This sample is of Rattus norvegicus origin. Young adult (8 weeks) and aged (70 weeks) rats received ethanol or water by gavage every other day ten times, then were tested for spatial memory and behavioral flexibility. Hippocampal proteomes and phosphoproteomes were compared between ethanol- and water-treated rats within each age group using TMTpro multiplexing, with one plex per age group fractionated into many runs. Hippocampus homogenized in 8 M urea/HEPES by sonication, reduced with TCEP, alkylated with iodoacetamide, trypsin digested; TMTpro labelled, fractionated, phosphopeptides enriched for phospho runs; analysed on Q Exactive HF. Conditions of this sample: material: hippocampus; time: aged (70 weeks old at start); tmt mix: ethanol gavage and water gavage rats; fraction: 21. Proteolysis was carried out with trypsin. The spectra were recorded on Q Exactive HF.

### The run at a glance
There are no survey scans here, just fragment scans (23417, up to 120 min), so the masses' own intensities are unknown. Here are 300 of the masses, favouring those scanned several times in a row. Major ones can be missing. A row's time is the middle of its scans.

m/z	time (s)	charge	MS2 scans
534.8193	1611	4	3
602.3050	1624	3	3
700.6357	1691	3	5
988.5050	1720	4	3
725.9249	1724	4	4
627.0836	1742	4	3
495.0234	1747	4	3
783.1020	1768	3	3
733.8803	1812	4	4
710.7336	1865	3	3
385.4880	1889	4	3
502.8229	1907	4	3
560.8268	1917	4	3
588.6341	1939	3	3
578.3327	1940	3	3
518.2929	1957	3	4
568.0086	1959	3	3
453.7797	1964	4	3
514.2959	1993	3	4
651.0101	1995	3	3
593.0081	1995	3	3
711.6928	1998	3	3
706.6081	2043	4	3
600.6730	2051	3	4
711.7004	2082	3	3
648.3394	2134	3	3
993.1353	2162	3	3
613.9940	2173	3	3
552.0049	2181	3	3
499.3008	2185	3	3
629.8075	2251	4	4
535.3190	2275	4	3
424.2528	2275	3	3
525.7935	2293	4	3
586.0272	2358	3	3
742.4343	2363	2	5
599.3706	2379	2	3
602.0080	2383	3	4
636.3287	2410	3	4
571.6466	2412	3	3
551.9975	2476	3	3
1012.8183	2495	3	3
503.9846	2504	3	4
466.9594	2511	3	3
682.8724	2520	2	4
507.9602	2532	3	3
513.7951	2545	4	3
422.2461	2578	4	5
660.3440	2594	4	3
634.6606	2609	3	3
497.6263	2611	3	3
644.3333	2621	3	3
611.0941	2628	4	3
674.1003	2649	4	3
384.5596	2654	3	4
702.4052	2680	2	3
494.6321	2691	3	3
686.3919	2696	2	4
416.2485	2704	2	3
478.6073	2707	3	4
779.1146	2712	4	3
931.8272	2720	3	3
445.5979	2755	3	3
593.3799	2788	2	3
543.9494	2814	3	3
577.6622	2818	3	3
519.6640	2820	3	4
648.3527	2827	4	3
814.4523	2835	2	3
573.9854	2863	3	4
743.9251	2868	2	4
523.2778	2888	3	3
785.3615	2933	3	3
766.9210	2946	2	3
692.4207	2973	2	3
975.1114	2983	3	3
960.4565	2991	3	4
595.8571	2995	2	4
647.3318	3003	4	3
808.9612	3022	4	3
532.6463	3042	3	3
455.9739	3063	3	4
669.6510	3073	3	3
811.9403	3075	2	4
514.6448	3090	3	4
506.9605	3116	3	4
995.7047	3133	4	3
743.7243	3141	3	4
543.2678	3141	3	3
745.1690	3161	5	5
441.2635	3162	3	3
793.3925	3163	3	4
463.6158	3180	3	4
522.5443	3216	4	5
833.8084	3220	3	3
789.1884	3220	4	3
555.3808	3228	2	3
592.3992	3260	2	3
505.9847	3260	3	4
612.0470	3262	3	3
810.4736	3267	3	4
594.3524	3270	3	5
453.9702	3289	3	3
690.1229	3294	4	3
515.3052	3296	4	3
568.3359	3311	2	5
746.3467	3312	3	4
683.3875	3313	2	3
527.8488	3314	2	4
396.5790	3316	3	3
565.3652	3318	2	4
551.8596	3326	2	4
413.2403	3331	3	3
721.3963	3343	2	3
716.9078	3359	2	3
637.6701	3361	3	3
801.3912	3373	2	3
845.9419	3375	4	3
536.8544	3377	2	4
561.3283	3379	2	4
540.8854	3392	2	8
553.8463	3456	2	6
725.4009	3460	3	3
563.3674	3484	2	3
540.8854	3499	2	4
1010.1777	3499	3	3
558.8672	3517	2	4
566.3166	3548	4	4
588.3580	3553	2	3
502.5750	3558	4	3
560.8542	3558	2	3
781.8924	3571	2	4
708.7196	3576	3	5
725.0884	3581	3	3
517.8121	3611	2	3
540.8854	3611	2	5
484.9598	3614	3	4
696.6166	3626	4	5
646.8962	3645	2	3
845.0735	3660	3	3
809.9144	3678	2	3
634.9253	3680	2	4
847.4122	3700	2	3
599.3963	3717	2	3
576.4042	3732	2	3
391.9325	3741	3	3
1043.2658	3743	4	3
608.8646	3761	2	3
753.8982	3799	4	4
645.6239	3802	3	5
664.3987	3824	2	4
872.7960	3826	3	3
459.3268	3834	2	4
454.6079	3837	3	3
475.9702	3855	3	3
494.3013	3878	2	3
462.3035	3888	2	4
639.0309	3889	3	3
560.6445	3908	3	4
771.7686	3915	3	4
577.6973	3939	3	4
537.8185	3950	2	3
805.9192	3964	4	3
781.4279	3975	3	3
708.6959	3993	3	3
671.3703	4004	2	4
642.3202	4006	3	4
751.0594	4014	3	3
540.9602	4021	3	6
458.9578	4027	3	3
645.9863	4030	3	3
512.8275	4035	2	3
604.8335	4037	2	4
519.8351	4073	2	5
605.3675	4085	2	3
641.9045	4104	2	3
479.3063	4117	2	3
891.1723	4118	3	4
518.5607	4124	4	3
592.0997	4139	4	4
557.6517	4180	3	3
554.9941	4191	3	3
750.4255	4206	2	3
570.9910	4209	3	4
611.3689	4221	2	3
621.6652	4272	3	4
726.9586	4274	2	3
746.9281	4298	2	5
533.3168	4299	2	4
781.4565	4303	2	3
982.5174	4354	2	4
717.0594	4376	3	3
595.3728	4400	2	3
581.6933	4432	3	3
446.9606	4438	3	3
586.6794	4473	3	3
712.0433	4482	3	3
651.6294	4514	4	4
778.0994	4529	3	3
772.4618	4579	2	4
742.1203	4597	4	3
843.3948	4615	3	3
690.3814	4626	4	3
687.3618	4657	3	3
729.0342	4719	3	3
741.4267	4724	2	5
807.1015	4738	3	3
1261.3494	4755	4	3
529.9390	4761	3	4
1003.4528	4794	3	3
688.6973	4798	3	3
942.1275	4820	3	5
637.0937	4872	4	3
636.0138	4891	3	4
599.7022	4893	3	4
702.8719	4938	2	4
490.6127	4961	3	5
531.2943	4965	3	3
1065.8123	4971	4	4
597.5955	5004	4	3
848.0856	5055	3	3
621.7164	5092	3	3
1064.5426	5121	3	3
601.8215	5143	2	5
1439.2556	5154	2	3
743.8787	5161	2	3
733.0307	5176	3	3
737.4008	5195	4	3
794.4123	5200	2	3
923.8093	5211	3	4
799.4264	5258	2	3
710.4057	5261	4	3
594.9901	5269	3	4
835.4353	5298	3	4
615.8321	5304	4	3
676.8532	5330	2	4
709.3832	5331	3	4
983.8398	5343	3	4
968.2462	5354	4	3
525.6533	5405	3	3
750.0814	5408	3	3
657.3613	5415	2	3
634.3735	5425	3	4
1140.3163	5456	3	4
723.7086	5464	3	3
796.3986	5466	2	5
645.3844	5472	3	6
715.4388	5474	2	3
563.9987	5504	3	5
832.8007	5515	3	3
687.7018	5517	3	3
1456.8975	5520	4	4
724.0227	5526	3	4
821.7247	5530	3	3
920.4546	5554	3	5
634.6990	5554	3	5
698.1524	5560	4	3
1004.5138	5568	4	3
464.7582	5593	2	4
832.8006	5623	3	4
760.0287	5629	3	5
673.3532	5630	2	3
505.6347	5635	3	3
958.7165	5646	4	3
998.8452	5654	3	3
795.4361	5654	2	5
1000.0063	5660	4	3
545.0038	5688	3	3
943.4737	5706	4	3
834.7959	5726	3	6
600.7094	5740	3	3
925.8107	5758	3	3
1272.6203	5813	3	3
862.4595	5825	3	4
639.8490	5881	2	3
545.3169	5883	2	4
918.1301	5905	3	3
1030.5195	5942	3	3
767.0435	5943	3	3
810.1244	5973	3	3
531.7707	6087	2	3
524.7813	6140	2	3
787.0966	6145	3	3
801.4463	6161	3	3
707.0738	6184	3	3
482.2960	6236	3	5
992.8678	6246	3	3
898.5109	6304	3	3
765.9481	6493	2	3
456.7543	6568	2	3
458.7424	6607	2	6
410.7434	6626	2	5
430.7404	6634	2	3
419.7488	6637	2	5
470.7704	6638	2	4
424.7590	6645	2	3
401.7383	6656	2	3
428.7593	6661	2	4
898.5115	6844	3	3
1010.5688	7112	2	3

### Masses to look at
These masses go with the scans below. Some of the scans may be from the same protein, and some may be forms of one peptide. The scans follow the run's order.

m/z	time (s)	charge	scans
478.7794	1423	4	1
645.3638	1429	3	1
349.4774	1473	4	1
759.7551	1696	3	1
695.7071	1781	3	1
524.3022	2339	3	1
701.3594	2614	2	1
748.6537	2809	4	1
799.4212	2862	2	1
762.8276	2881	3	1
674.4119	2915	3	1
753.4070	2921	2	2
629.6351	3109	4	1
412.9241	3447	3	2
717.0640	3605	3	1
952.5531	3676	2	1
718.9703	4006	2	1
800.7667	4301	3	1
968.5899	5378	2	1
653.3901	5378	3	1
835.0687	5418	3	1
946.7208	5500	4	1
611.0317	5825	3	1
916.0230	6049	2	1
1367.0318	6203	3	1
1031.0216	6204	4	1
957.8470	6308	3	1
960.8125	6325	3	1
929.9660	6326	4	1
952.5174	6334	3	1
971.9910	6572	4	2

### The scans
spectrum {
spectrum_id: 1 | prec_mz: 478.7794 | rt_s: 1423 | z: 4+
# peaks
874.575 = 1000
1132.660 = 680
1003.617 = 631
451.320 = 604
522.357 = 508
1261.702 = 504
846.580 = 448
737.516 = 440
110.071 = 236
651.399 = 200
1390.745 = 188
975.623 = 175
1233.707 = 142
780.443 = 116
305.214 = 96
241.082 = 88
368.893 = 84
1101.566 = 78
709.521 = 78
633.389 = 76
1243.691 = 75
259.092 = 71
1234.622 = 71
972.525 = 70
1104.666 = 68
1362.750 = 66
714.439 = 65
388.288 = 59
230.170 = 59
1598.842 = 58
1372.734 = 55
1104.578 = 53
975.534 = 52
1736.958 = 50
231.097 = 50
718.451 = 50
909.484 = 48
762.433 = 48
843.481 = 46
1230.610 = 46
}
Sequence: [TMTpro]-K[TMTpro]HEEEEAK[TMTpro] [99%]
Source protein: Proteasome subunit alpha type-4 (Psma4, P21670)
Peak annotations: 874.575: b2; 1132.660: b4; 1003.617: b3; 451.320: y1; 522.357: y2; 1261.702: b5; 846.580: a2; 737.516: b1; 110.071: imm H; 651.399: y3; 1390.745: b6; 975.623: a3; 1233.707: a5; 780.443: y4; 305.214: cleaved tag; 241.082: int. EE-H2O; 709.521: a1; 633.389: y3-H2O; 1243.691: b5-H2O; 259.092: int. EE; 1104.666: a4; 1362.750: a6; 1372.734: b6-H2O; 231.097: int. EE-CO; 909.484: y5; 762.433: y4-H2O

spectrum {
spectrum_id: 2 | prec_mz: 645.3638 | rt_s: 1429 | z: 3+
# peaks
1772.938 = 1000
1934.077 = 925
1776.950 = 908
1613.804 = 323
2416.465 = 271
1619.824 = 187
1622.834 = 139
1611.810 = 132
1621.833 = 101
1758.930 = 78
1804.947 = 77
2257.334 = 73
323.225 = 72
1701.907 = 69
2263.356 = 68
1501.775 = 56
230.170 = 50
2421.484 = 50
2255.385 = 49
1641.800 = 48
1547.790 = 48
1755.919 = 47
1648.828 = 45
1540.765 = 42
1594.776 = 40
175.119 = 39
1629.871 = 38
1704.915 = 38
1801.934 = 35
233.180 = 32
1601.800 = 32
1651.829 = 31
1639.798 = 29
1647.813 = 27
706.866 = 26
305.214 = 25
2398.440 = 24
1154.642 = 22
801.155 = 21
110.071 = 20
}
Sequence: none found

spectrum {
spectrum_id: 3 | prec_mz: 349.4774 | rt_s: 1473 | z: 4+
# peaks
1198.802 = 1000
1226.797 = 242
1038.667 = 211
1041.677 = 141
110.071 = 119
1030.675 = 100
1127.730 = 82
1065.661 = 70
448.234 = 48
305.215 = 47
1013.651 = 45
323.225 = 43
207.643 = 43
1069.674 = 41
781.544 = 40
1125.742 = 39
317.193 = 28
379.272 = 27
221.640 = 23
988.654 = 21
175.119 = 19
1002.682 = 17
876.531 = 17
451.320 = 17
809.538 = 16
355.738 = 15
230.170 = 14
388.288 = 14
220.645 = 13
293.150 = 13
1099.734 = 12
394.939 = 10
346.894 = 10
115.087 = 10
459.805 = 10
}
Sequence: no peptide assigned

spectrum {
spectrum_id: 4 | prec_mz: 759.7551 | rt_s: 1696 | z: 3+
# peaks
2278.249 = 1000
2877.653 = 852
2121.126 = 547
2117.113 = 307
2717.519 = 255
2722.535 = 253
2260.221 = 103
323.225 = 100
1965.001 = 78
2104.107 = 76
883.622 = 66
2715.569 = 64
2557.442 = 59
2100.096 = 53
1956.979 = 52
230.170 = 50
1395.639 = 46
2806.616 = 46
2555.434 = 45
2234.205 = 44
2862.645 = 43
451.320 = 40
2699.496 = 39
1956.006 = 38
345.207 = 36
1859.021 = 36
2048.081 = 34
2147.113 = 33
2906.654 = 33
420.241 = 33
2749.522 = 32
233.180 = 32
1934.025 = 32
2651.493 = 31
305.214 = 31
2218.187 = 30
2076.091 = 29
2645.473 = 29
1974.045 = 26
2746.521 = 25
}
Sequence: [TMTpro]-DNAGGETQTTDK[TMTpro]K[TMTpro] [90%]
Source protein: Podoplanin (Pdpn, Q64294)
Peak annotations: 883.622: y2; 451.320: y1; 420.241: b1; 305.214: cleaved tag

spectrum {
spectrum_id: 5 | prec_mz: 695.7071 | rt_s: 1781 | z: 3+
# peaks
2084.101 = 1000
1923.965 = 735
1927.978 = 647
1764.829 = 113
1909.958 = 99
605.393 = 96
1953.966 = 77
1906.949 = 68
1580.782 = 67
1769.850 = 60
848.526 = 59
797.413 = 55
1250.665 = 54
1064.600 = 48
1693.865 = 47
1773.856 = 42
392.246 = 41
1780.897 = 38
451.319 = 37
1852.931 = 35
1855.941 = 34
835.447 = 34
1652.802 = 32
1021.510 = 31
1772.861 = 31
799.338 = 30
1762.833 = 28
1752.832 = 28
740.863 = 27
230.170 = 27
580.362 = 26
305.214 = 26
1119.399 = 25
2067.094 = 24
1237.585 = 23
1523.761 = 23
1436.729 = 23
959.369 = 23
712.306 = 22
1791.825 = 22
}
Sequence: [TMTpro]-SLGSGEGESESRPGK[TMTpro] [99%]
Source protein: Regulator of G-protein signaling 14 (Rgs14, O08773)
Peak annotations: 605.393: y3; 1580.782: y13; 848.526: y5; 1250.665: y9; 1064.600: y7; 1693.865: y14; 392.246: b1; 451.319: y1; 835.447: b6; 1021.510: b8; 740.863: b12^2+; 305.214: cleaved tag; 1237.585: b10; 1523.761: y12; 1436.729: y11

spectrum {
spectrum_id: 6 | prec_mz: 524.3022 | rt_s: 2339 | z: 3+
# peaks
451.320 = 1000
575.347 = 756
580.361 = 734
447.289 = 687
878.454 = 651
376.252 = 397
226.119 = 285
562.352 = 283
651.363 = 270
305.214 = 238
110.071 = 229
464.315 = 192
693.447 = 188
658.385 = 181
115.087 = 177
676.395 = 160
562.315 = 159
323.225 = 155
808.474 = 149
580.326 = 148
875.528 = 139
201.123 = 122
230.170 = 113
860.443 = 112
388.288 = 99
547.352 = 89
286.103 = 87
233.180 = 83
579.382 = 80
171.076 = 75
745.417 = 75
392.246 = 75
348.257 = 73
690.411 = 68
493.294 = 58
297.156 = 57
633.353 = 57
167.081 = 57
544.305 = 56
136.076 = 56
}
Sequence: [TMTpro]-AAQTSDLEK[TMTpro] [99%]
Source protein: Transaldolase (Taldo1, Q9EQS0)
Peak annotations: 451.320: y1; 575.347: b3; 580.361: y2; 447.289: b2; 878.454: b6; 376.252: b1; 562.352: y2-H2O; 305.214: cleaved tag; 693.447: y3; 658.385: b4-H2O; 676.395: b4; 808.474: y4; 860.443: b6-H2O; 547.352: a3; 745.417: b5-H2O; 348.257: a1

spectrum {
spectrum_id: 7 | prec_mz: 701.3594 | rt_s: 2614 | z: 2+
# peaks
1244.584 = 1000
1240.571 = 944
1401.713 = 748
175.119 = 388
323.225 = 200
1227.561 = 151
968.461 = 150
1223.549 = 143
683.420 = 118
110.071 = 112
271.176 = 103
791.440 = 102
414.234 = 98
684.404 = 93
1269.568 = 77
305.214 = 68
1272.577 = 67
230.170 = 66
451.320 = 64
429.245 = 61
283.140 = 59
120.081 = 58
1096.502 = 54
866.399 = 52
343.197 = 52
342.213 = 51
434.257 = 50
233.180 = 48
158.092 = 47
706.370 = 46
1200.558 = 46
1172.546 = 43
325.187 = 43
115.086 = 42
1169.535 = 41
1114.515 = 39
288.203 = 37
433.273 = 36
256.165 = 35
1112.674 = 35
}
Sequence: [TMTpro]-EASNC[Carbamidomethyl]FTIR [99%]
Source protein: Integral membrane protein 2B (Itm2b, Q5XIE8)
Peak annotations: 1401.713: prec; 175.119: y1; 968.461: y8; 271.176: y2-NH3; 305.214: cleaved tag; 120.081: imm F; 1096.502: b7-H2O; 866.399: b5; 434.257: b1; 158.092: y1-NH3; 706.370: b4; 1114.515: b7; 288.203: y2

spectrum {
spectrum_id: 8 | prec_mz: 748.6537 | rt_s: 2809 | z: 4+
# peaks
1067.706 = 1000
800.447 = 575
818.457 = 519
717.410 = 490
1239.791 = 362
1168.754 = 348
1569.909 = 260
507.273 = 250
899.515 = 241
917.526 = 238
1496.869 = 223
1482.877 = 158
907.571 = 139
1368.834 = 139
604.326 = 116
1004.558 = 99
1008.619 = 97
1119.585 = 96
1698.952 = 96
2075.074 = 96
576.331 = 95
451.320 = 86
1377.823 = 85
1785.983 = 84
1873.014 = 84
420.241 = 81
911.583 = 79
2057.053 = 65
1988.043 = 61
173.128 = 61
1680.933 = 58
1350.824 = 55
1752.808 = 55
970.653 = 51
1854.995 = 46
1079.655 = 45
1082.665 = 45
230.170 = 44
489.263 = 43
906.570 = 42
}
Sequence: [TMTpro]-DSPITVSDSSESNEATPSK[TMTpro]K[TMTpro] [99%]
Source protein: NACHT and WD repeat domain containing 2 (Nwd2, A0A0G2JZT1)
Peak annotations: 1067.706: y4; 800.447: b5-H2O; 818.457: b5; 717.410: b4; 1239.791: y6; 1168.754: y5; 1569.909: y9; 507.273: b2; 899.515: b6-H2O; 917.526: b6; 1482.877: y8; 1368.834: y7; 604.326: b3; 1004.558: b7; 1119.585: b8; 1698.952: y10; 2075.074: y14; 576.331: a3; 451.320: y1; 1785.983: y11; 1873.014: y12; 420.241: b1; 2057.053: y14-H2O; 1988.043: y13; 1680.933: y10-H2O; 1350.824: y7-H2O; 1752.808: b14; 970.653: y3; 1854.995: y12-H2O; 489.263: b2-H2O

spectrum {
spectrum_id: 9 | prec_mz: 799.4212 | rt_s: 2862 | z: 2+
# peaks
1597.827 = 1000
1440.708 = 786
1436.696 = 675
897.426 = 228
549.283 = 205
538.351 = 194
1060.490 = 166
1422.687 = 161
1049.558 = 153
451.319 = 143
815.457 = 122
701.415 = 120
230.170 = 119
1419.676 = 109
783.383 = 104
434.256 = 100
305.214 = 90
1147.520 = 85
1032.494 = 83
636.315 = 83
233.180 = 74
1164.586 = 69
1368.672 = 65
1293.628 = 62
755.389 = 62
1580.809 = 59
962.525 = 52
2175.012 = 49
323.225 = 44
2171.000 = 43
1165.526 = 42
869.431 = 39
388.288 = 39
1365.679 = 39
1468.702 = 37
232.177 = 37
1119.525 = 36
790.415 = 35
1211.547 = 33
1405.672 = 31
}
Sequence: [TMTpro]-EDSFNYSK[TMTpro] [99%]
Source protein: Tight junction protein 2 (Tjp2, A0ABK0LFN1)
Peak annotations: 1597.827: prec; 897.426: b5; 549.283: b2; 538.351: y2; 1060.490: b6; 1049.558: y6; 451.319: y1; 815.457: y4; 701.415: y3; 783.383: b4; 434.256: b1; 305.214: cleaved tag; 1147.520: b7; 1032.494: a6; 636.315: b3; 1164.586: y7; 755.389: a4; 962.525: y5; 869.431: a5; 1119.525: a7; 790.415: prec-H2O^2+

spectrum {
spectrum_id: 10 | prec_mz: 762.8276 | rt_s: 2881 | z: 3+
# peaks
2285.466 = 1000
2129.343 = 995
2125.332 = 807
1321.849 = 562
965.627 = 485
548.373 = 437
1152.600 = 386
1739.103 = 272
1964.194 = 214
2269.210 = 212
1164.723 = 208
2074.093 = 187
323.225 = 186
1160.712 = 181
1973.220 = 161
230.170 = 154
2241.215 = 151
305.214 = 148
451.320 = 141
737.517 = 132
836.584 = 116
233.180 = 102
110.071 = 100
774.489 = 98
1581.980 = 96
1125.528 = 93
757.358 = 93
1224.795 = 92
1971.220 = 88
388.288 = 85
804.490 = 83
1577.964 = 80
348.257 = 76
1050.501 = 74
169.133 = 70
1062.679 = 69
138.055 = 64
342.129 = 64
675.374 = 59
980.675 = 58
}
Sequence: [TMTpro]-K[TMTpro]VEPPFK[TMTpro]PK[TMTpro] [99%]
Source protein: Protein kinase C delta type (Prkcd, P09215)
Peak annotations: 1321.849: y6; 965.627: b3; 548.373: y2; 1739.103: b7; 305.214: cleaved tag; 451.320: y1; 737.517: b1; 836.584: b2; 774.489: int. PPFK[TMTpro]; 1224.795: y5; 1062.679: b4; 980.675: y3

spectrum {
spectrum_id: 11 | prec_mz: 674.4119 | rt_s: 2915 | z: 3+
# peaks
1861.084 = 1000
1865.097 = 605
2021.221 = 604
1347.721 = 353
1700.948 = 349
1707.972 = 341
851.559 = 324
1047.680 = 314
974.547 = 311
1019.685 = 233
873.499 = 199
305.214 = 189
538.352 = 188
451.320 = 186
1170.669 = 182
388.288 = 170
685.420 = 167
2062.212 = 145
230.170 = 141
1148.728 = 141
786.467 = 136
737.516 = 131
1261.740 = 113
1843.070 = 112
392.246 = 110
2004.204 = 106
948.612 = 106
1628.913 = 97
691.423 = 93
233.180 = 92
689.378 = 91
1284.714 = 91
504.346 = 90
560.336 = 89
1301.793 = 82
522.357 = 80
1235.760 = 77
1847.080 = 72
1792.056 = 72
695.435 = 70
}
Sequence: [TMTpro]-K[TMTpro]NPVTSTFSK[TMTpro] [99%]
Source protein: 5'-AMP-activated protein kinase catalytic subunit alpha-1 (Prkaa1, P54645)
Peak annotations: 2021.221: prec; 851.559: b2; 1047.680: b4; 974.547: y6; 1019.685: a4; 873.499: y5; 305.214: cleaved tag; 538.352: y2; 451.320: y1; 1170.669: y8; 685.420: y3; 1148.728: b5; 786.467: y4; 737.516: b1; 948.612: b3; 1284.714: y9; 1235.760: b6

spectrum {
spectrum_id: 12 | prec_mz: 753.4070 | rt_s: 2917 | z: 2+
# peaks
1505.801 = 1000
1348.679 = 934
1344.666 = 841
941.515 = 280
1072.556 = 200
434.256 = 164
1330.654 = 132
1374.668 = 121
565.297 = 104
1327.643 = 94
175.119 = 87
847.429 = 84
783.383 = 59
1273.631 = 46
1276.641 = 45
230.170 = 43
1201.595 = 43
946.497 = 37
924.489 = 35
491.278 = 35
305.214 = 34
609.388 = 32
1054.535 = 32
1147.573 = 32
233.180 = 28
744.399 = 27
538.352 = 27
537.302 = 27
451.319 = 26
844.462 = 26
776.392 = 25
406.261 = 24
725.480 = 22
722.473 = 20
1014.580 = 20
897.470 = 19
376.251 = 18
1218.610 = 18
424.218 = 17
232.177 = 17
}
Sequence: [TMTpro]-EMPGGAVNSALR [99%]
Source protein: Regulator of G-protein signaling 14 (Rgs14, O08773)
Peak annotations: 1505.801: prec; 941.515: y10; 1072.556: y11; 434.256: b1; 565.297: b2; 175.119: y1; 847.429: b6; 946.497: b7; 924.489: y10-NH3; 305.214: cleaved tag; 1054.535: y11-H2O; 1147.573: b9; 744.399: prec-H2O^2+; 537.302: a2; 844.462: y9; 776.392: b5; 406.261: a1; 1218.610: b10

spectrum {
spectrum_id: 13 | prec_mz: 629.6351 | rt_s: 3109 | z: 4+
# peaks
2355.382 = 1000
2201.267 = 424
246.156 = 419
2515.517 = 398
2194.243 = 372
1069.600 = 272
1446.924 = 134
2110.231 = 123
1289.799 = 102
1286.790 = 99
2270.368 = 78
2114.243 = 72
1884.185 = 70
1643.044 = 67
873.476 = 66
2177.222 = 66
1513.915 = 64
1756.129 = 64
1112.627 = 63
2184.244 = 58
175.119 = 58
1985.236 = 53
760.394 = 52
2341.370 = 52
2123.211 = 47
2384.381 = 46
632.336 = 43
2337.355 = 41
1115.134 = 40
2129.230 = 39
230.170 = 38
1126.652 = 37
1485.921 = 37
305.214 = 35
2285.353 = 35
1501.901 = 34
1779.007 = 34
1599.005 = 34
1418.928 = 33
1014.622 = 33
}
Sequence: [TMTpro]-K[TMTpro]NYK[TMTpro]PVLQTIGDAR [99%]
Source protein: Neutral cholesterol ester hydrolase 1 (Nceh1, B2GV54)
Peak annotations: 246.156: y2; 2515.517: prec; 1069.600: y10; 1446.924: b4; 2270.368: b12; 1884.185: b8; 1643.044: b6; 873.476: y8; 1756.129: b7; 175.119: y1; 1985.236: b9; 760.394: y7; 632.336: y6; 305.214: cleaved tag; 1501.901: y11; 1779.007: y13; 1418.928: a4; 1014.622: b3

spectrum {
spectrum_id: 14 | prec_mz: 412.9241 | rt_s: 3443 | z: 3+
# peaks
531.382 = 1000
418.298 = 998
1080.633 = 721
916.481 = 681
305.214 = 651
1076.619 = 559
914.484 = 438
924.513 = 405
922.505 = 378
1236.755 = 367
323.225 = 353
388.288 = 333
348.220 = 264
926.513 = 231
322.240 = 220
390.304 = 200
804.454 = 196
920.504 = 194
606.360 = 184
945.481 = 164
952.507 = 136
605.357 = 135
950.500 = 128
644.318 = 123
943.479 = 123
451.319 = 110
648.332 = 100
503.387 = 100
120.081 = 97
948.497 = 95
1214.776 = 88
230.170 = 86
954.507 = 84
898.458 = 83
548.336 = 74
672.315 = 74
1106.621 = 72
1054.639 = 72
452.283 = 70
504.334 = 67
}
Sequence: no reliable match

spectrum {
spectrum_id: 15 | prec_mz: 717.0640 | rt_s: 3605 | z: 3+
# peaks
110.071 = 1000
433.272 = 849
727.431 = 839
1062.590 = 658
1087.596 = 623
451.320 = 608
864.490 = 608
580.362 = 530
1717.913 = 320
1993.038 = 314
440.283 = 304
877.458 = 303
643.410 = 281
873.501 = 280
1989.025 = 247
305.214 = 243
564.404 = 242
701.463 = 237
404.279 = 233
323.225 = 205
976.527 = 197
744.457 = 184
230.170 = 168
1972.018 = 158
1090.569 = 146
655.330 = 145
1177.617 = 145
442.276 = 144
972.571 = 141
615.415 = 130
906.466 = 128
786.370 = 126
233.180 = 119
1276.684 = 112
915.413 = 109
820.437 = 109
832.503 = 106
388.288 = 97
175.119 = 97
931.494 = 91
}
Sequence: [TMTpro]-QPITEVDPTHFEK[TMTpro] [99%]
Source protein: Tyrosine-protein kinase (Jak1, A6JRN2)
Peak annotations: 110.071: imm H; 433.272: b1; 727.431: y3; 1062.590: y6; 1087.596: b7; 451.320: y1; 864.490: y4; 580.362: y2; 643.410: b3; 873.501: b5; 305.214: cleaved tag; 744.457: b4; 655.330: int. PITEVD; 1177.617: y7; 972.571: b6; 615.415: a3; 1276.684: y8

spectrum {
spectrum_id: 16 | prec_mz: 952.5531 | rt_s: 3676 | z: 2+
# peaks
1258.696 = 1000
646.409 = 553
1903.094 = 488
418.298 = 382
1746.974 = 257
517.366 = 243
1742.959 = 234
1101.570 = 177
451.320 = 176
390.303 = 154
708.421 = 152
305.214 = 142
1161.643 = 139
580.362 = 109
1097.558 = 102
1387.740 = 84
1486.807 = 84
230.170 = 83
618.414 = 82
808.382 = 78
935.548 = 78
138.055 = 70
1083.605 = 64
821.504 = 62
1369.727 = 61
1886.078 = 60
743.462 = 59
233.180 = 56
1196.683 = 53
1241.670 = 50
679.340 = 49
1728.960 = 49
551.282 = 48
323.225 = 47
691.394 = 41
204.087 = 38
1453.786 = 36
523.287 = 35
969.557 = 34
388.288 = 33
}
Sequence: [TMTpro]-IVEPPENIQEK[TMTpro] [99%]
Source protein: CCR4-NOT transcription complex, subunit 1 (Cnot1, G3V7M0)
Peak annotations: 1258.696: y8; 646.409: b3; 418.298: b1; 517.366: b2; 451.320: y1; 390.303: a1; 708.421: y3; 305.214: cleaved tag; 1161.643: y7; 580.362: y2; 1387.740: y9; 1486.807: y10; 618.414: a3; 935.548: y5; 1083.605: b7; 821.504: y4; 1369.727: y9-H2O; 743.462: b4; 1196.683: b8; 1241.670: y8-NH3; 679.340: int. PPENIQ; 551.282: int. PPENI; 691.394: y3-NH3; 1453.786: b10; 969.557: b6

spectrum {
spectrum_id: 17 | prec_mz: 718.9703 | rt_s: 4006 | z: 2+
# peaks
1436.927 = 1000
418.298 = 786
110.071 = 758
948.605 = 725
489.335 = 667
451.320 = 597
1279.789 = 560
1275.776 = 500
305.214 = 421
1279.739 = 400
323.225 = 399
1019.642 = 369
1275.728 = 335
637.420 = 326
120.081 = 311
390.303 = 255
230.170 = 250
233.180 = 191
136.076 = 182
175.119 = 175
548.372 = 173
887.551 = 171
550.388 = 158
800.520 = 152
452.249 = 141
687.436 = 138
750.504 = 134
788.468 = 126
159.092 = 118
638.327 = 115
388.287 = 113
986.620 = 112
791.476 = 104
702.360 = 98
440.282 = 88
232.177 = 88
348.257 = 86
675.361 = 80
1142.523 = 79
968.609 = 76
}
Sequence: [TMTpro]-LAPTLSVK[TMTpro] [99%]
Source protein: Transaldolase (Taldo1, Q9EQS0)
Peak annotations: 1436.927: prec; 418.298: b1; 948.605: y6; 489.335: b2; 451.320: y1; 305.214: cleaved tag; 1019.642: y7; 637.420: y3; 390.303: a1; 887.551: b6; 550.388: y2; 800.520: b5; 687.436: b4; 750.504: y4; 986.620: b7; 968.609: b7-H2O

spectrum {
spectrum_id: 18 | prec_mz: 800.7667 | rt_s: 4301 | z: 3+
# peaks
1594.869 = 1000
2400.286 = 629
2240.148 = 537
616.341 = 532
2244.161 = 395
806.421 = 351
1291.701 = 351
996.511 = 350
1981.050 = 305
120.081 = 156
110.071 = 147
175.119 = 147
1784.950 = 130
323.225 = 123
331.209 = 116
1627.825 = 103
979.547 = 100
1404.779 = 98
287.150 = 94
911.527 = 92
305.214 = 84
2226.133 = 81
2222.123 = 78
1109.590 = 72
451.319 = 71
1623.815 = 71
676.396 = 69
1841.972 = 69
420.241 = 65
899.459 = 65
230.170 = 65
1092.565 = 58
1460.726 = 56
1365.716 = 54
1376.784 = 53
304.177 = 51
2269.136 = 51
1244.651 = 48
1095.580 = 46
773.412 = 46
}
Sequence: [TMTpro]-DTGLDFRPVVPPAN[Deamidated]GVEGVR [98%]
Source protein: Ring finger protein 214 (Rnf214, D4A3V4)
Peak annotations: 1594.869: y15; 2400.286: prec; 616.341: y6; 806.421: b5; 1291.701: y13; 996.511: y10; 1981.050: y19; 120.081: imm F; 175.119: y1; 1784.950: b14; 331.209: y3; 1404.779: b10; 305.214: cleaved tag; 1109.590: b7; 1841.972: b15; 420.241: b1; 899.459: y9; 1092.565: b7-NH3; 1376.784: a10; 304.177: int. FR; 1095.580: y11

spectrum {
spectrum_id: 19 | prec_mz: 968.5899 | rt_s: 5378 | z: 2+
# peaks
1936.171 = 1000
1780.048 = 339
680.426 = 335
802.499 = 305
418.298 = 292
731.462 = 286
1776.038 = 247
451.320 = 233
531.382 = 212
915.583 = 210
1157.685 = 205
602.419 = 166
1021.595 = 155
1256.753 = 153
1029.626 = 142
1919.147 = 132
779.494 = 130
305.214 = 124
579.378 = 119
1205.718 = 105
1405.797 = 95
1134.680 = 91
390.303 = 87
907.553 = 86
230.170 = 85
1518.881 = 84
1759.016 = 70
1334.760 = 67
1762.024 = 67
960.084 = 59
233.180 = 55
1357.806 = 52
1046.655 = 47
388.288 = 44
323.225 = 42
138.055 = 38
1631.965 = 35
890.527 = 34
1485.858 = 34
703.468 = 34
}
Sequence: [TMTpro]-LLAEALNQVTQK[TMTpro] [99%]
Source protein: Protein kinase C delta type (Prkcd, P09215)
Peak annotations: 1936.171: prec; 680.426: y3; 802.499: b5; 418.298: b1; 731.462: b4; 451.320: y1; 531.382: b2; 915.583: b6; 1157.685: b8; 602.419: b3; 1021.595: y6; 1256.753: b9; 1029.626: b7; 779.494: y4; 305.214: cleaved tag; 579.378: y2; 1205.718: y8; 1405.797: y10; 1134.680: y7; 390.303: a1; 907.553: y5; 1518.881: y11; 1334.760: y9; 960.084: prec-NH3^2+; 1357.806: b10; 890.527: y5-NH3; 1485.858: b11; 703.468: a4

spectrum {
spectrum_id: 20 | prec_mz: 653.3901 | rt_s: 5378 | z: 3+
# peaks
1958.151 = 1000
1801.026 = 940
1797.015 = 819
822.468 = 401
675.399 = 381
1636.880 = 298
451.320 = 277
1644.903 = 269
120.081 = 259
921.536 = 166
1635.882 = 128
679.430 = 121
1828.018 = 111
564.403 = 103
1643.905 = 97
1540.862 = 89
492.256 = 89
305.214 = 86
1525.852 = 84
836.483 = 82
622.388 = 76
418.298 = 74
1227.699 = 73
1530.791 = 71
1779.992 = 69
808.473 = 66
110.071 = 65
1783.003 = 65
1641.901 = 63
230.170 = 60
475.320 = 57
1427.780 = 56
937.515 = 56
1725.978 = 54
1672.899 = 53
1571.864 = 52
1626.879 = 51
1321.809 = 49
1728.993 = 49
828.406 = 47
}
Sequence: no confident match

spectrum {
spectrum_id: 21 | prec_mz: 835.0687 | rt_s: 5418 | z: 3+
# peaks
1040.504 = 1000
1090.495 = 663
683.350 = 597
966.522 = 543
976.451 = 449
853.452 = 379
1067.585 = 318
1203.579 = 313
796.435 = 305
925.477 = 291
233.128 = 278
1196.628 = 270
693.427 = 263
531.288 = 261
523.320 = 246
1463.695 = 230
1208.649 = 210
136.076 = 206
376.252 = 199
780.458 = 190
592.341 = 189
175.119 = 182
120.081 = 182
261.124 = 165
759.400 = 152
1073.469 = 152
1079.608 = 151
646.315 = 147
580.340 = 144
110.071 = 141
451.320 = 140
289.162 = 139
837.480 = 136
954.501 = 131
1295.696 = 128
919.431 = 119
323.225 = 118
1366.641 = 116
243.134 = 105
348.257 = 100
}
Sequence: [TMTpro]-AFC[Carbamidomethyl]LEDPYLNGC[Carbamidomethyl]LDLENR [99%]
Source protein: NACHT and WD repeat domain containing 2 (Nwd2, A0A0G2JZT1)
Peak annotations: 1040.504: b6; 1090.495: y9; 683.350: b3; 976.451: y8; 1203.579: y10; 796.435: b4; 925.477: b5; 233.128: int. PY-CO; 531.288: y4; 523.320: b2; 1463.695: y12; 136.076: imm Y; 376.252: b1; 175.119: y1; 120.081: imm F; 261.124: int. PY; 759.400: y6; 1073.469: y9-NH3; 646.315: y5; 289.162: y2; 919.431: y7; 1366.641: y11; 243.134: int. LE; 348.257: a1

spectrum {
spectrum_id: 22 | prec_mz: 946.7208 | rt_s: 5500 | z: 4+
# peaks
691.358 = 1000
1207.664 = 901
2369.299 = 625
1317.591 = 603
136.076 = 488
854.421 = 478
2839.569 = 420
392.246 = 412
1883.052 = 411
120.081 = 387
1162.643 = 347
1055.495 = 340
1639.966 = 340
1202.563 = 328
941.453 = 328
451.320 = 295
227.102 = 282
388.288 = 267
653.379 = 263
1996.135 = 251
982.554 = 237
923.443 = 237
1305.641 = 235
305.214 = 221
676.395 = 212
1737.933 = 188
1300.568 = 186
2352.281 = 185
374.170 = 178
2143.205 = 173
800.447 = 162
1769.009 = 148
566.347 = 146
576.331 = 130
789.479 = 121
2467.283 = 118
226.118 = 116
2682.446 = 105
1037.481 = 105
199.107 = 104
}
Sequence: [TMTpro]-SPSDYSNFDPEFLNEK[TMTpro]PQLS[Phospho]FSDK[TMTpro] [95%]
Source protein: Protein kinase C delta type (Prkcd, P09215)
Peak annotations: 691.358: b4; 1207.664: y8-H3PO4; 2369.299: y15-H3PO4; 1317.591: b9; 136.076: imm Y; 854.421: b5; 392.246: b1; 1883.052: y11-H3PO4; 120.081: imm F; 1055.495: b7; 1639.966: y9-H3PO4; 1202.563: b8; 941.453: b6; 451.320: y1; 227.102: int. PE; 653.379: y3; 1996.135: y12-H3PO4; 982.554: y6-H3PO4; 923.443: b6-H2O; 1305.641: y8; 305.214: cleaved tag; 676.395: int. NEK[TMTpro]; 1737.933: y9; 1300.568: b9-NH3; 374.170: int. PEF; 2143.205: y13-H3PO4; 800.447: y4; 1769.009: y10-H3PO4; 566.347: y2; 576.331: b3; 789.479: int. LNEK[TMTpro]; 2467.283: y15; 226.118: int. PQ; 1037.481: b7-H2O; 199.107: int. PE-CO

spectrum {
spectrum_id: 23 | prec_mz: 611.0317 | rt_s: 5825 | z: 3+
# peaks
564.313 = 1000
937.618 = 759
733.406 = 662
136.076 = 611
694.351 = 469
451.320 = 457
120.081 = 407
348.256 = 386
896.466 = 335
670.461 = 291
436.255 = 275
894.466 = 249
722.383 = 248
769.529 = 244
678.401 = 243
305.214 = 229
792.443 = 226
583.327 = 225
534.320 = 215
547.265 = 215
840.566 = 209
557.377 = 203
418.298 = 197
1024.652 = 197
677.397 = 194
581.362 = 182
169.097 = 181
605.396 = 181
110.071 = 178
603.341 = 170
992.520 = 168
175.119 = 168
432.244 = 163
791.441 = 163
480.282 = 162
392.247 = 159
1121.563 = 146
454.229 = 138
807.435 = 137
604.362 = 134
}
Sequence: [TMTpro]-AGTC[Carbamidomethyl]LSPAVIVGLLR [99%]
Source protein: D-3-phosphoglycerate dehydrogenase (Phgdh, O08651)
Peak annotations: 937.618: y9; 694.351: b4; 348.256: a1; 670.461: y6; 894.466: b6; 769.529: y7; 305.214: cleaved tag; 534.320: b3; 840.566: y8; 557.377: y5; 1024.652: y10; 175.119: y1; 807.435: b5

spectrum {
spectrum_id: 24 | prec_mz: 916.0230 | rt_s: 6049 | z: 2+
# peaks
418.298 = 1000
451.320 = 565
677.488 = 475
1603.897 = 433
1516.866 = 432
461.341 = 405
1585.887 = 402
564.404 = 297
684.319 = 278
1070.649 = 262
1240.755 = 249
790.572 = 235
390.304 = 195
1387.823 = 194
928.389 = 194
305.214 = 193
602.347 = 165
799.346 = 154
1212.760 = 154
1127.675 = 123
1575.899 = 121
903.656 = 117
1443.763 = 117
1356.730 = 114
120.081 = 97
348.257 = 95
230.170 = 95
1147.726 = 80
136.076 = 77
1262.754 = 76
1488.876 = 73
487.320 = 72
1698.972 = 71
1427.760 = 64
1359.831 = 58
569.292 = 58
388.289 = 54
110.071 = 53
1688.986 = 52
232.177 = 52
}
Sequence: [TMTpro]-IC[Trioxidation]DDELILIK[TMTpro] [90%]
Source protein: T-complex protein 1 subunit alpha (Tcp1, P28480)
Peak annotations: 418.298: b1; 451.320: y1; 677.488: y3; 564.404: y2; 684.319: b3; 790.572: y4; 390.304: a1; 928.389: b5; 305.214: cleaved tag; 799.346: b4; 903.656: y5; 1147.726: y7; 1262.754: y8; 569.292: b2

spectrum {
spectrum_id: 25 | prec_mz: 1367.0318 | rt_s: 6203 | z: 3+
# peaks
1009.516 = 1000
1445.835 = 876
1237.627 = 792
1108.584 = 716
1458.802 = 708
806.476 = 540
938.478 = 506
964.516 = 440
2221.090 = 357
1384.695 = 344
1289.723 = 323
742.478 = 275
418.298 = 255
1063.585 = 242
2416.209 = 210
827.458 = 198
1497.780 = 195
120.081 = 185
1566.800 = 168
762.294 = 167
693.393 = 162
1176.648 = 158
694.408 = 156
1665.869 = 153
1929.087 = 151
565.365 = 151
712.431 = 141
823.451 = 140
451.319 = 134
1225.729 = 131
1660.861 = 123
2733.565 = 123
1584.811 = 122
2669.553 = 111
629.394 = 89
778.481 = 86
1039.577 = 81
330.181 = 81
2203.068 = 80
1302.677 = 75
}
Sequence: [TMTpro]-IFEEDAVEFISVPVPEFADSDPANIVHDFNK[TMTpro] [99%]
Source protein: Integral membrane protein 2B (Itm2b, Q5XIE8)
Peak annotations: 1009.516: b6; 1237.627: b8; 1108.584: b7; 1458.802: y10; 938.478: b5; 964.516: y5; 1384.695: b9; 418.298: b1; 1063.585: y6; 2416.209: y19; 827.458: y4; 1497.780: b10; 120.081: imm F; 1566.800: b11-H2O; 694.408: b3; 1665.869: b12-H2O; 565.365: b2; 712.431: y3; 823.451: b4; 451.319: y1; 1660.861: y12; 1584.811: b11; 2203.068: y17-NH3

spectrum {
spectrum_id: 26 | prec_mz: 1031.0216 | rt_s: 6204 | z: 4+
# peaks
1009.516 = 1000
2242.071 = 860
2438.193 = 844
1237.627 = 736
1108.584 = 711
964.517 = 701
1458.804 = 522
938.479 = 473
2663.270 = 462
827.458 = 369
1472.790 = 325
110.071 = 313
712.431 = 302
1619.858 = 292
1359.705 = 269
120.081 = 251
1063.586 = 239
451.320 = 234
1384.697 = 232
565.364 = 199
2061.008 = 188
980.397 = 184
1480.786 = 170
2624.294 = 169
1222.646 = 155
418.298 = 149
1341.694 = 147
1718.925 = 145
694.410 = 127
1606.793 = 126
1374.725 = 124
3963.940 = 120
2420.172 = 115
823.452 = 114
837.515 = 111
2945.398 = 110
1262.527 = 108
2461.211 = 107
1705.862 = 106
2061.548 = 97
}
Relative to scan 25, the neutral mass is about 21.98 Da heavier. Shared peaks include that scan's b8, b9, y1, y3, y4, y5, y6 and y10. Moved by the same mass: that scan's y19 to 2438.193.
Sequence: [TMTpro]-IFEEDAVEFISVPVPEFADSDPANIVHDFNK[TMTpro] and a sodium ion in place of a proton (+21.982 Da), position not fixed by the fragments [90%]
Source protein: Integral membrane protein 2B (Itm2b, Q5XIE8)
Peak annotations: 1009.516: b6; 2242.071: y17; 2438.193: y19; 1237.627: b8; 1108.584: b7; 964.517: y5; 1458.804: y10; 938.479: b5; 2663.270: b21; 827.458: y4; 110.071: imm H; 712.431: y3; 120.081: imm F; 1063.586: y6; 451.320: y1; 1384.697: b9; 565.364: b2; 2624.294: y21; 418.298: b1; 694.410: b3; 2420.172: y19-H2O; 823.452: b4; 2945.398: b24; 2461.211: b19

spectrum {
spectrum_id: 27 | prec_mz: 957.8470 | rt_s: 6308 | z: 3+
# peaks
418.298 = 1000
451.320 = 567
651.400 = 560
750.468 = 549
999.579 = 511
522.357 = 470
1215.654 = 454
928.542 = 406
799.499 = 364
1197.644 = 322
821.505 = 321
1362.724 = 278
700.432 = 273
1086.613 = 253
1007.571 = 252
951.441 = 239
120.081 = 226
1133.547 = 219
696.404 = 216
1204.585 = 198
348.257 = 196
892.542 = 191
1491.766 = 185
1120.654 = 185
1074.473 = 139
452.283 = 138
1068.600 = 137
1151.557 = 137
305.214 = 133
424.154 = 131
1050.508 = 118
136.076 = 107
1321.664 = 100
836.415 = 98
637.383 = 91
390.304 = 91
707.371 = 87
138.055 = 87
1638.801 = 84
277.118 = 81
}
Sequence: [TMTpro]-IPGQVEASEFEM[Oxidation]ILDAAVEAK[TMTpro] [99%]
Source protein: NACHT and WD repeat domain containing 2 (Nwd2, A0A0G2JZT1)
Peak annotations: 418.298: b1; 451.320: y1; 651.400: y3; 750.468: y4; 999.579: b7; 522.357: y2; 1215.654: b9; 928.542: b6; 799.499: b5; 1197.644: b9-H2O; 821.505: y5; 1362.724: b10; 700.432: b4; 1086.613: b8; 1007.571: y7; 120.081: imm F; 892.542: y6; 1491.766: b11; 1120.654: y8; 1068.600: b8-H2O; 305.214: cleaved tag; 424.154: int. FEM[Oxidation]; 390.304: a1; 1638.801: b12; 277.118: int. EF

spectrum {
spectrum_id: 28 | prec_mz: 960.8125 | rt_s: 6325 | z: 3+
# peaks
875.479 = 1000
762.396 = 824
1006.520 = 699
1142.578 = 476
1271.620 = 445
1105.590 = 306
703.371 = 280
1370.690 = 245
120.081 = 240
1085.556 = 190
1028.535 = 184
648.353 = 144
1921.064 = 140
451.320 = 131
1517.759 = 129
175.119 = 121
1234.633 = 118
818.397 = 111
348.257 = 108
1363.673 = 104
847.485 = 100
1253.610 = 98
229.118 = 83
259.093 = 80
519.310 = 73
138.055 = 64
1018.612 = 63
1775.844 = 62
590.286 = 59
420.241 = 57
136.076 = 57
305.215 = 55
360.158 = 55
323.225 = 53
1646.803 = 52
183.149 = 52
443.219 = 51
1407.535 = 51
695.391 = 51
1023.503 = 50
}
Sequence: [TMTpro]-DVENIMVEEFVEGGPLDLFMHR [99%]
Source protein: Tyrosine-protein kinase (Jak1, A6JRN2)
Peak annotations: 875.479: b5; 762.396: b4; 1006.520: b6; 1142.578: y10; 1271.620: y11; 1105.590: b7; 703.371: y5; 1370.690: y12; 120.081: imm F; 1085.556: y9; 1028.535: y8; 648.353: b3; 1517.759: y13; 175.119: y1; 1234.633: b8; 818.397: y6; 1363.673: b9; 847.485: a5; 1253.610: y11-H2O; 229.118: int. VE; 259.093: int. EE; 519.310: b2; 1775.844: y15; 590.286: y4; 420.241: b1; 305.215: cleaved tag; 360.158: int. MVE; 1646.803: y14; 443.219: y3

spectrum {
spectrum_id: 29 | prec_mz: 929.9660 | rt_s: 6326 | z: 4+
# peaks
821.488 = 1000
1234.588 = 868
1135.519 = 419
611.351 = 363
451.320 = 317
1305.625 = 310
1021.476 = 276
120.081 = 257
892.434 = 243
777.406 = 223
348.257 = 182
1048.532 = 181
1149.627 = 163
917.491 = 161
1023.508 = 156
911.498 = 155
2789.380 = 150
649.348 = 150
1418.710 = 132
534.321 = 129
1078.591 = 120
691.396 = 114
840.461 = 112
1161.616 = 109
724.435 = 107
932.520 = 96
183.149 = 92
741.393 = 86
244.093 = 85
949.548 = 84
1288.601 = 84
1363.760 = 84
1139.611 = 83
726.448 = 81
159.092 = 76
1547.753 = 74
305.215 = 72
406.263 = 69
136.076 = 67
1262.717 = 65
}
Sequence: [TMTpro]-TQDQDENVALEAC[Carbamidomethyl]EFWLTLAEQPIC[Carbamidomethyl]K[TMTpro] [99%]
Source protein: Transportin-1 (Tnpo1, F1LQP9)
Peak annotations: 821.488: y4; 1234.588: b8; 1135.519: b7; 611.351: y2; 451.320: y1; 1305.625: b9; 1021.476: b6; 120.081: imm F; 892.434: b5; 777.406: b4; 1149.627: y7; 649.348: b3; 1418.710: b10; 534.321: b2; 1078.591: y6; 724.435: y3; 932.520: y5-NH3; 244.093: int. QD; 949.548: y5; 1288.601: b9-NH3; 1363.760: y9; 159.092: imm W; 1547.753: b11; 305.215: cleaved tag; 406.263: b1; 1262.717: y8

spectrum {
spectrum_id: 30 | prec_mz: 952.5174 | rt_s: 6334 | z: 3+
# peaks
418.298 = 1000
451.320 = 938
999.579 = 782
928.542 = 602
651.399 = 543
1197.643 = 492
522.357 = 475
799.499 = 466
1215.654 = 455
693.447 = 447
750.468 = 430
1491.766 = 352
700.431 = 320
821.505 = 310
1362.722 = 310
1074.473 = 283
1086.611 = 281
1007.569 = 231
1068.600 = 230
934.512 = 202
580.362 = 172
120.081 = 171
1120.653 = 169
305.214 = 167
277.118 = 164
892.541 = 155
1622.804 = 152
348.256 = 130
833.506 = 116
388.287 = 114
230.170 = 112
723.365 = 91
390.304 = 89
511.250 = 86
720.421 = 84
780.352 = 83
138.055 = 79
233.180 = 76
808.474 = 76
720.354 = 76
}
Relative to scan 27, the neutral mass is about 15.99 Da lighter. The peaks in common include that scan's y1, y2, y3, y4, y5, y6, y7 and y8. Moved by the same mass: that scan's b12 to 1622.804.
Sequence: [TMTpro]-IPGQVEASEFEMILDAAVEAK[TMTpro] [99%]
Source protein: NACHT and WD repeat domain containing 2 (Nwd2, A0A0G2JZT1)
Peak annotations: 418.298: b1; 451.320: y1; 999.579: b7; 928.542: b6; 651.399: y3; 1197.643: b9-H2O; 522.357: y2; 799.499: b5; 1215.654: b9; 750.468: y4; 1491.766: b11; 700.431: b4; 821.505: y5; 1362.722: b10; 1086.611: b8; 1007.569: y7; 1068.600: b8-H2O; 120.081: imm F; 1120.653: y8; 305.214: cleaved tag; 277.118: int. EF; 892.541: y6; 1622.804: b12; 390.304: a1; 511.250: int. PGQVE

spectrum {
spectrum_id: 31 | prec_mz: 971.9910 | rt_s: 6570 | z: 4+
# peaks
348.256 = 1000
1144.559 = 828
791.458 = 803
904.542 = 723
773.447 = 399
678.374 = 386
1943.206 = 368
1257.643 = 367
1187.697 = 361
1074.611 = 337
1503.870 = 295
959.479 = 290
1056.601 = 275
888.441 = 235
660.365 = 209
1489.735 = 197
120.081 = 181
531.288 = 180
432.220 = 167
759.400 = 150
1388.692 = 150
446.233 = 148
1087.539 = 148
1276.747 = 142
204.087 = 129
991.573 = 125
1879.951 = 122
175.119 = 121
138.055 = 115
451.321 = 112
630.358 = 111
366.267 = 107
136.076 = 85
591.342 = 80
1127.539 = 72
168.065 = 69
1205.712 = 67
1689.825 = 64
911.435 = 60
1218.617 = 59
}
Sequence: [TMTpro]-ASGASILSTLANLEGEETFEATMLGQAEEVVQER [99%]
Source protein: T-complex protein 1 subunit alpha (Tcp1, P28480)
Peak annotations: 348.256: a1; 1144.559: y10; 791.458: b6; 904.542: b7; 773.447: b6-H2O; 678.374: b5; 1257.643: y11; 1187.697: b10-H2O; 1074.611: b9-H2O; 1503.870: b13; 959.479: y8; 888.441: y7; 660.365: b5-H2O; 1489.735: y13; 120.081: imm F; 531.288: y4; 432.220: y3; 759.400: y6; 1388.692: y12; 1087.539: y9; 1276.747: b11; 991.573: b8; 175.119: y1; 630.358: y5; 591.342: b4; 1127.539: y10-NH3; 1205.712: b10; 1689.825: y15

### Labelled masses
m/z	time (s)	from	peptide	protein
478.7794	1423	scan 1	[TMTpro]-K[TMTpro]HEEEEAK[TMTpro]	Psma4
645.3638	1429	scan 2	not assigned	-
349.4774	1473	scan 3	not assigned	-
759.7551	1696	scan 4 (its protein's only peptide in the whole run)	[TMTpro]-DNAGGETQTTDK[TMTpro]K[TMTpro]	Pdpn (rests on one peptide)
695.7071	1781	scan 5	[TMTpro]-SLGSGEGESESRPGK[TMTpro]	Rgs14
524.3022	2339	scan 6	[TMTpro]-AAQTSDLEK[TMTpro]	Taldo1
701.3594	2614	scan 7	[TMTpro]-EASNC[Carbamidomethyl]FTIR	Itm2b
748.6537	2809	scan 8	[TMTpro]-DSPITVSDSSESNEATPSK[TMTpro]K[TMTpro]	Nwd2
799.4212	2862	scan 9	[TMTpro]-EDSFNYSK[TMTpro]	Tjp2
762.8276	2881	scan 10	[TMTpro]-K[TMTpro]VEPPFK[TMTpro]PK[TMTpro]	Prkcd
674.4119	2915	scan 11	[TMTpro]-K[TMTpro]NPVTSTFSK[TMTpro]	Prkaa1
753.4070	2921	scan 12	[TMTpro]-EMPGGAVNSALR	Rgs14
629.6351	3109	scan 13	[TMTpro]-K[TMTpro]NYK[TMTpro]PVLQTIGDAR	Nceh1
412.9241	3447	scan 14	not assigned	-
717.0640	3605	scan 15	[TMTpro]-QPITEVDPTHFEK[TMTpro]	Jak1
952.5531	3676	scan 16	[TMTpro]-IVEPPENIQEK[TMTpro]	Cnot1
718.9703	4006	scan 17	[TMTpro]-LAPTLSVK[TMTpro]	Taldo1
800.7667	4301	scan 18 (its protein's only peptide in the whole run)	[TMTpro]-DTGLDFRPVVPPAN[Deamidated]GVEGVR	Rnf214 (rests on one peptide)
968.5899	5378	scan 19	[TMTpro]-LLAEALNQVTQK[TMTpro]	Prkcd
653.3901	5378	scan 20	not assigned	-
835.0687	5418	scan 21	[TMTpro]-AFC[Carbamidomethyl]LEDPYLNGC[Carbamidomethyl]LDLENR	Nwd2
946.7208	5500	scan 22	[TMTpro]-SPSDYSNFDPEFLNEK[TMTpro]PQLS[Phospho]FSDK[TMTpro]	Prkcd
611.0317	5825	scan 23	[TMTpro]-AGTC[Carbamidomethyl]LSPAVIVGLLR	Phgdh
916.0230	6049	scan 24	[TMTpro]-IC[Trioxidation]DDELILIK[TMTpro]	Tcp1
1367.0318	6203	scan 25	[TMTpro]-IFEEDAVEFISVPVPEFADSDPANIVHDFNK[TMTpro]	Itm2b
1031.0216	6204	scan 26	[TMTpro]-IFEEDAVEFISVPVPEFADSDPANIVHDFNK[TMTpro] and a sodium ion in place of a proton (+21.982 Da), position not fixed by the fragments	Itm2b
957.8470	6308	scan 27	[TMTpro]-IPGQVEASEFEM[Oxidation]ILDAAVEAK[TMTpro]	Nwd2
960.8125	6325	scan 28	[TMTpro]-DVENIMVEEFVEGGPLDLFMHR	Jak1
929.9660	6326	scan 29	[TMTpro]-TQDQDENVALEAC[Carbamidomethyl]EFWLTLAEQPIC[Carbamidomethyl]K[TMTpro]	Tnpo1
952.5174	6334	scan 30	[TMTpro]-IPGQVEASEFEMILDAAVEAK[TMTpro]	Nwd2
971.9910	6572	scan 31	[TMTpro]-ASGASILSTLANLEGEETFEATMLGQAEEVVQER	Tcp1

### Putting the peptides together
- Scans 5 and 12: 2 peptides of Regulator of G-protein signaling 14 (Rgs14, O08773). These scans cover residues 244-255 and 286-300 of its 544 residues.
- Scans 6 and 17: 2 peptides of Transaldolase (Taldo1, Q9EQS0). These scans cover residues 270-286 of its 337 residues.
- Scans 7, 25 and 26: 2 peptides of Integral membrane protein 2B (Itm2b, Q5XIE8). These scans cover residues 121-151 and 244-252 of its 266 residues.
- Scans 8, 21, 27 and 30: 3 peptides of NACHT and WD repeat domain containing 2 (Nwd2, A0A0G2JZT1). These scans cover residues 143-163, 786-803 and 1712-1731 of its 1754 residues.
- Scans 10, 19 and 22: 3 peptides of Protein kinase C delta type (Prkcd, P09215). These scans cover residues 286-297, 613-621 and 624-647 of its 673 residues.
- Scans 15 and 28: 2 peptides of Tyrosine-protein kinase (Jak1, A6JRN2). These scans cover residues 659-680 and 859-871 of its 1153 residues.
- Scans 24 and 31: 2 peptides of T-complex protein 1 subunit alpha (Tcp1, P28480). These scans cover residues 322-365 of its 556 residues.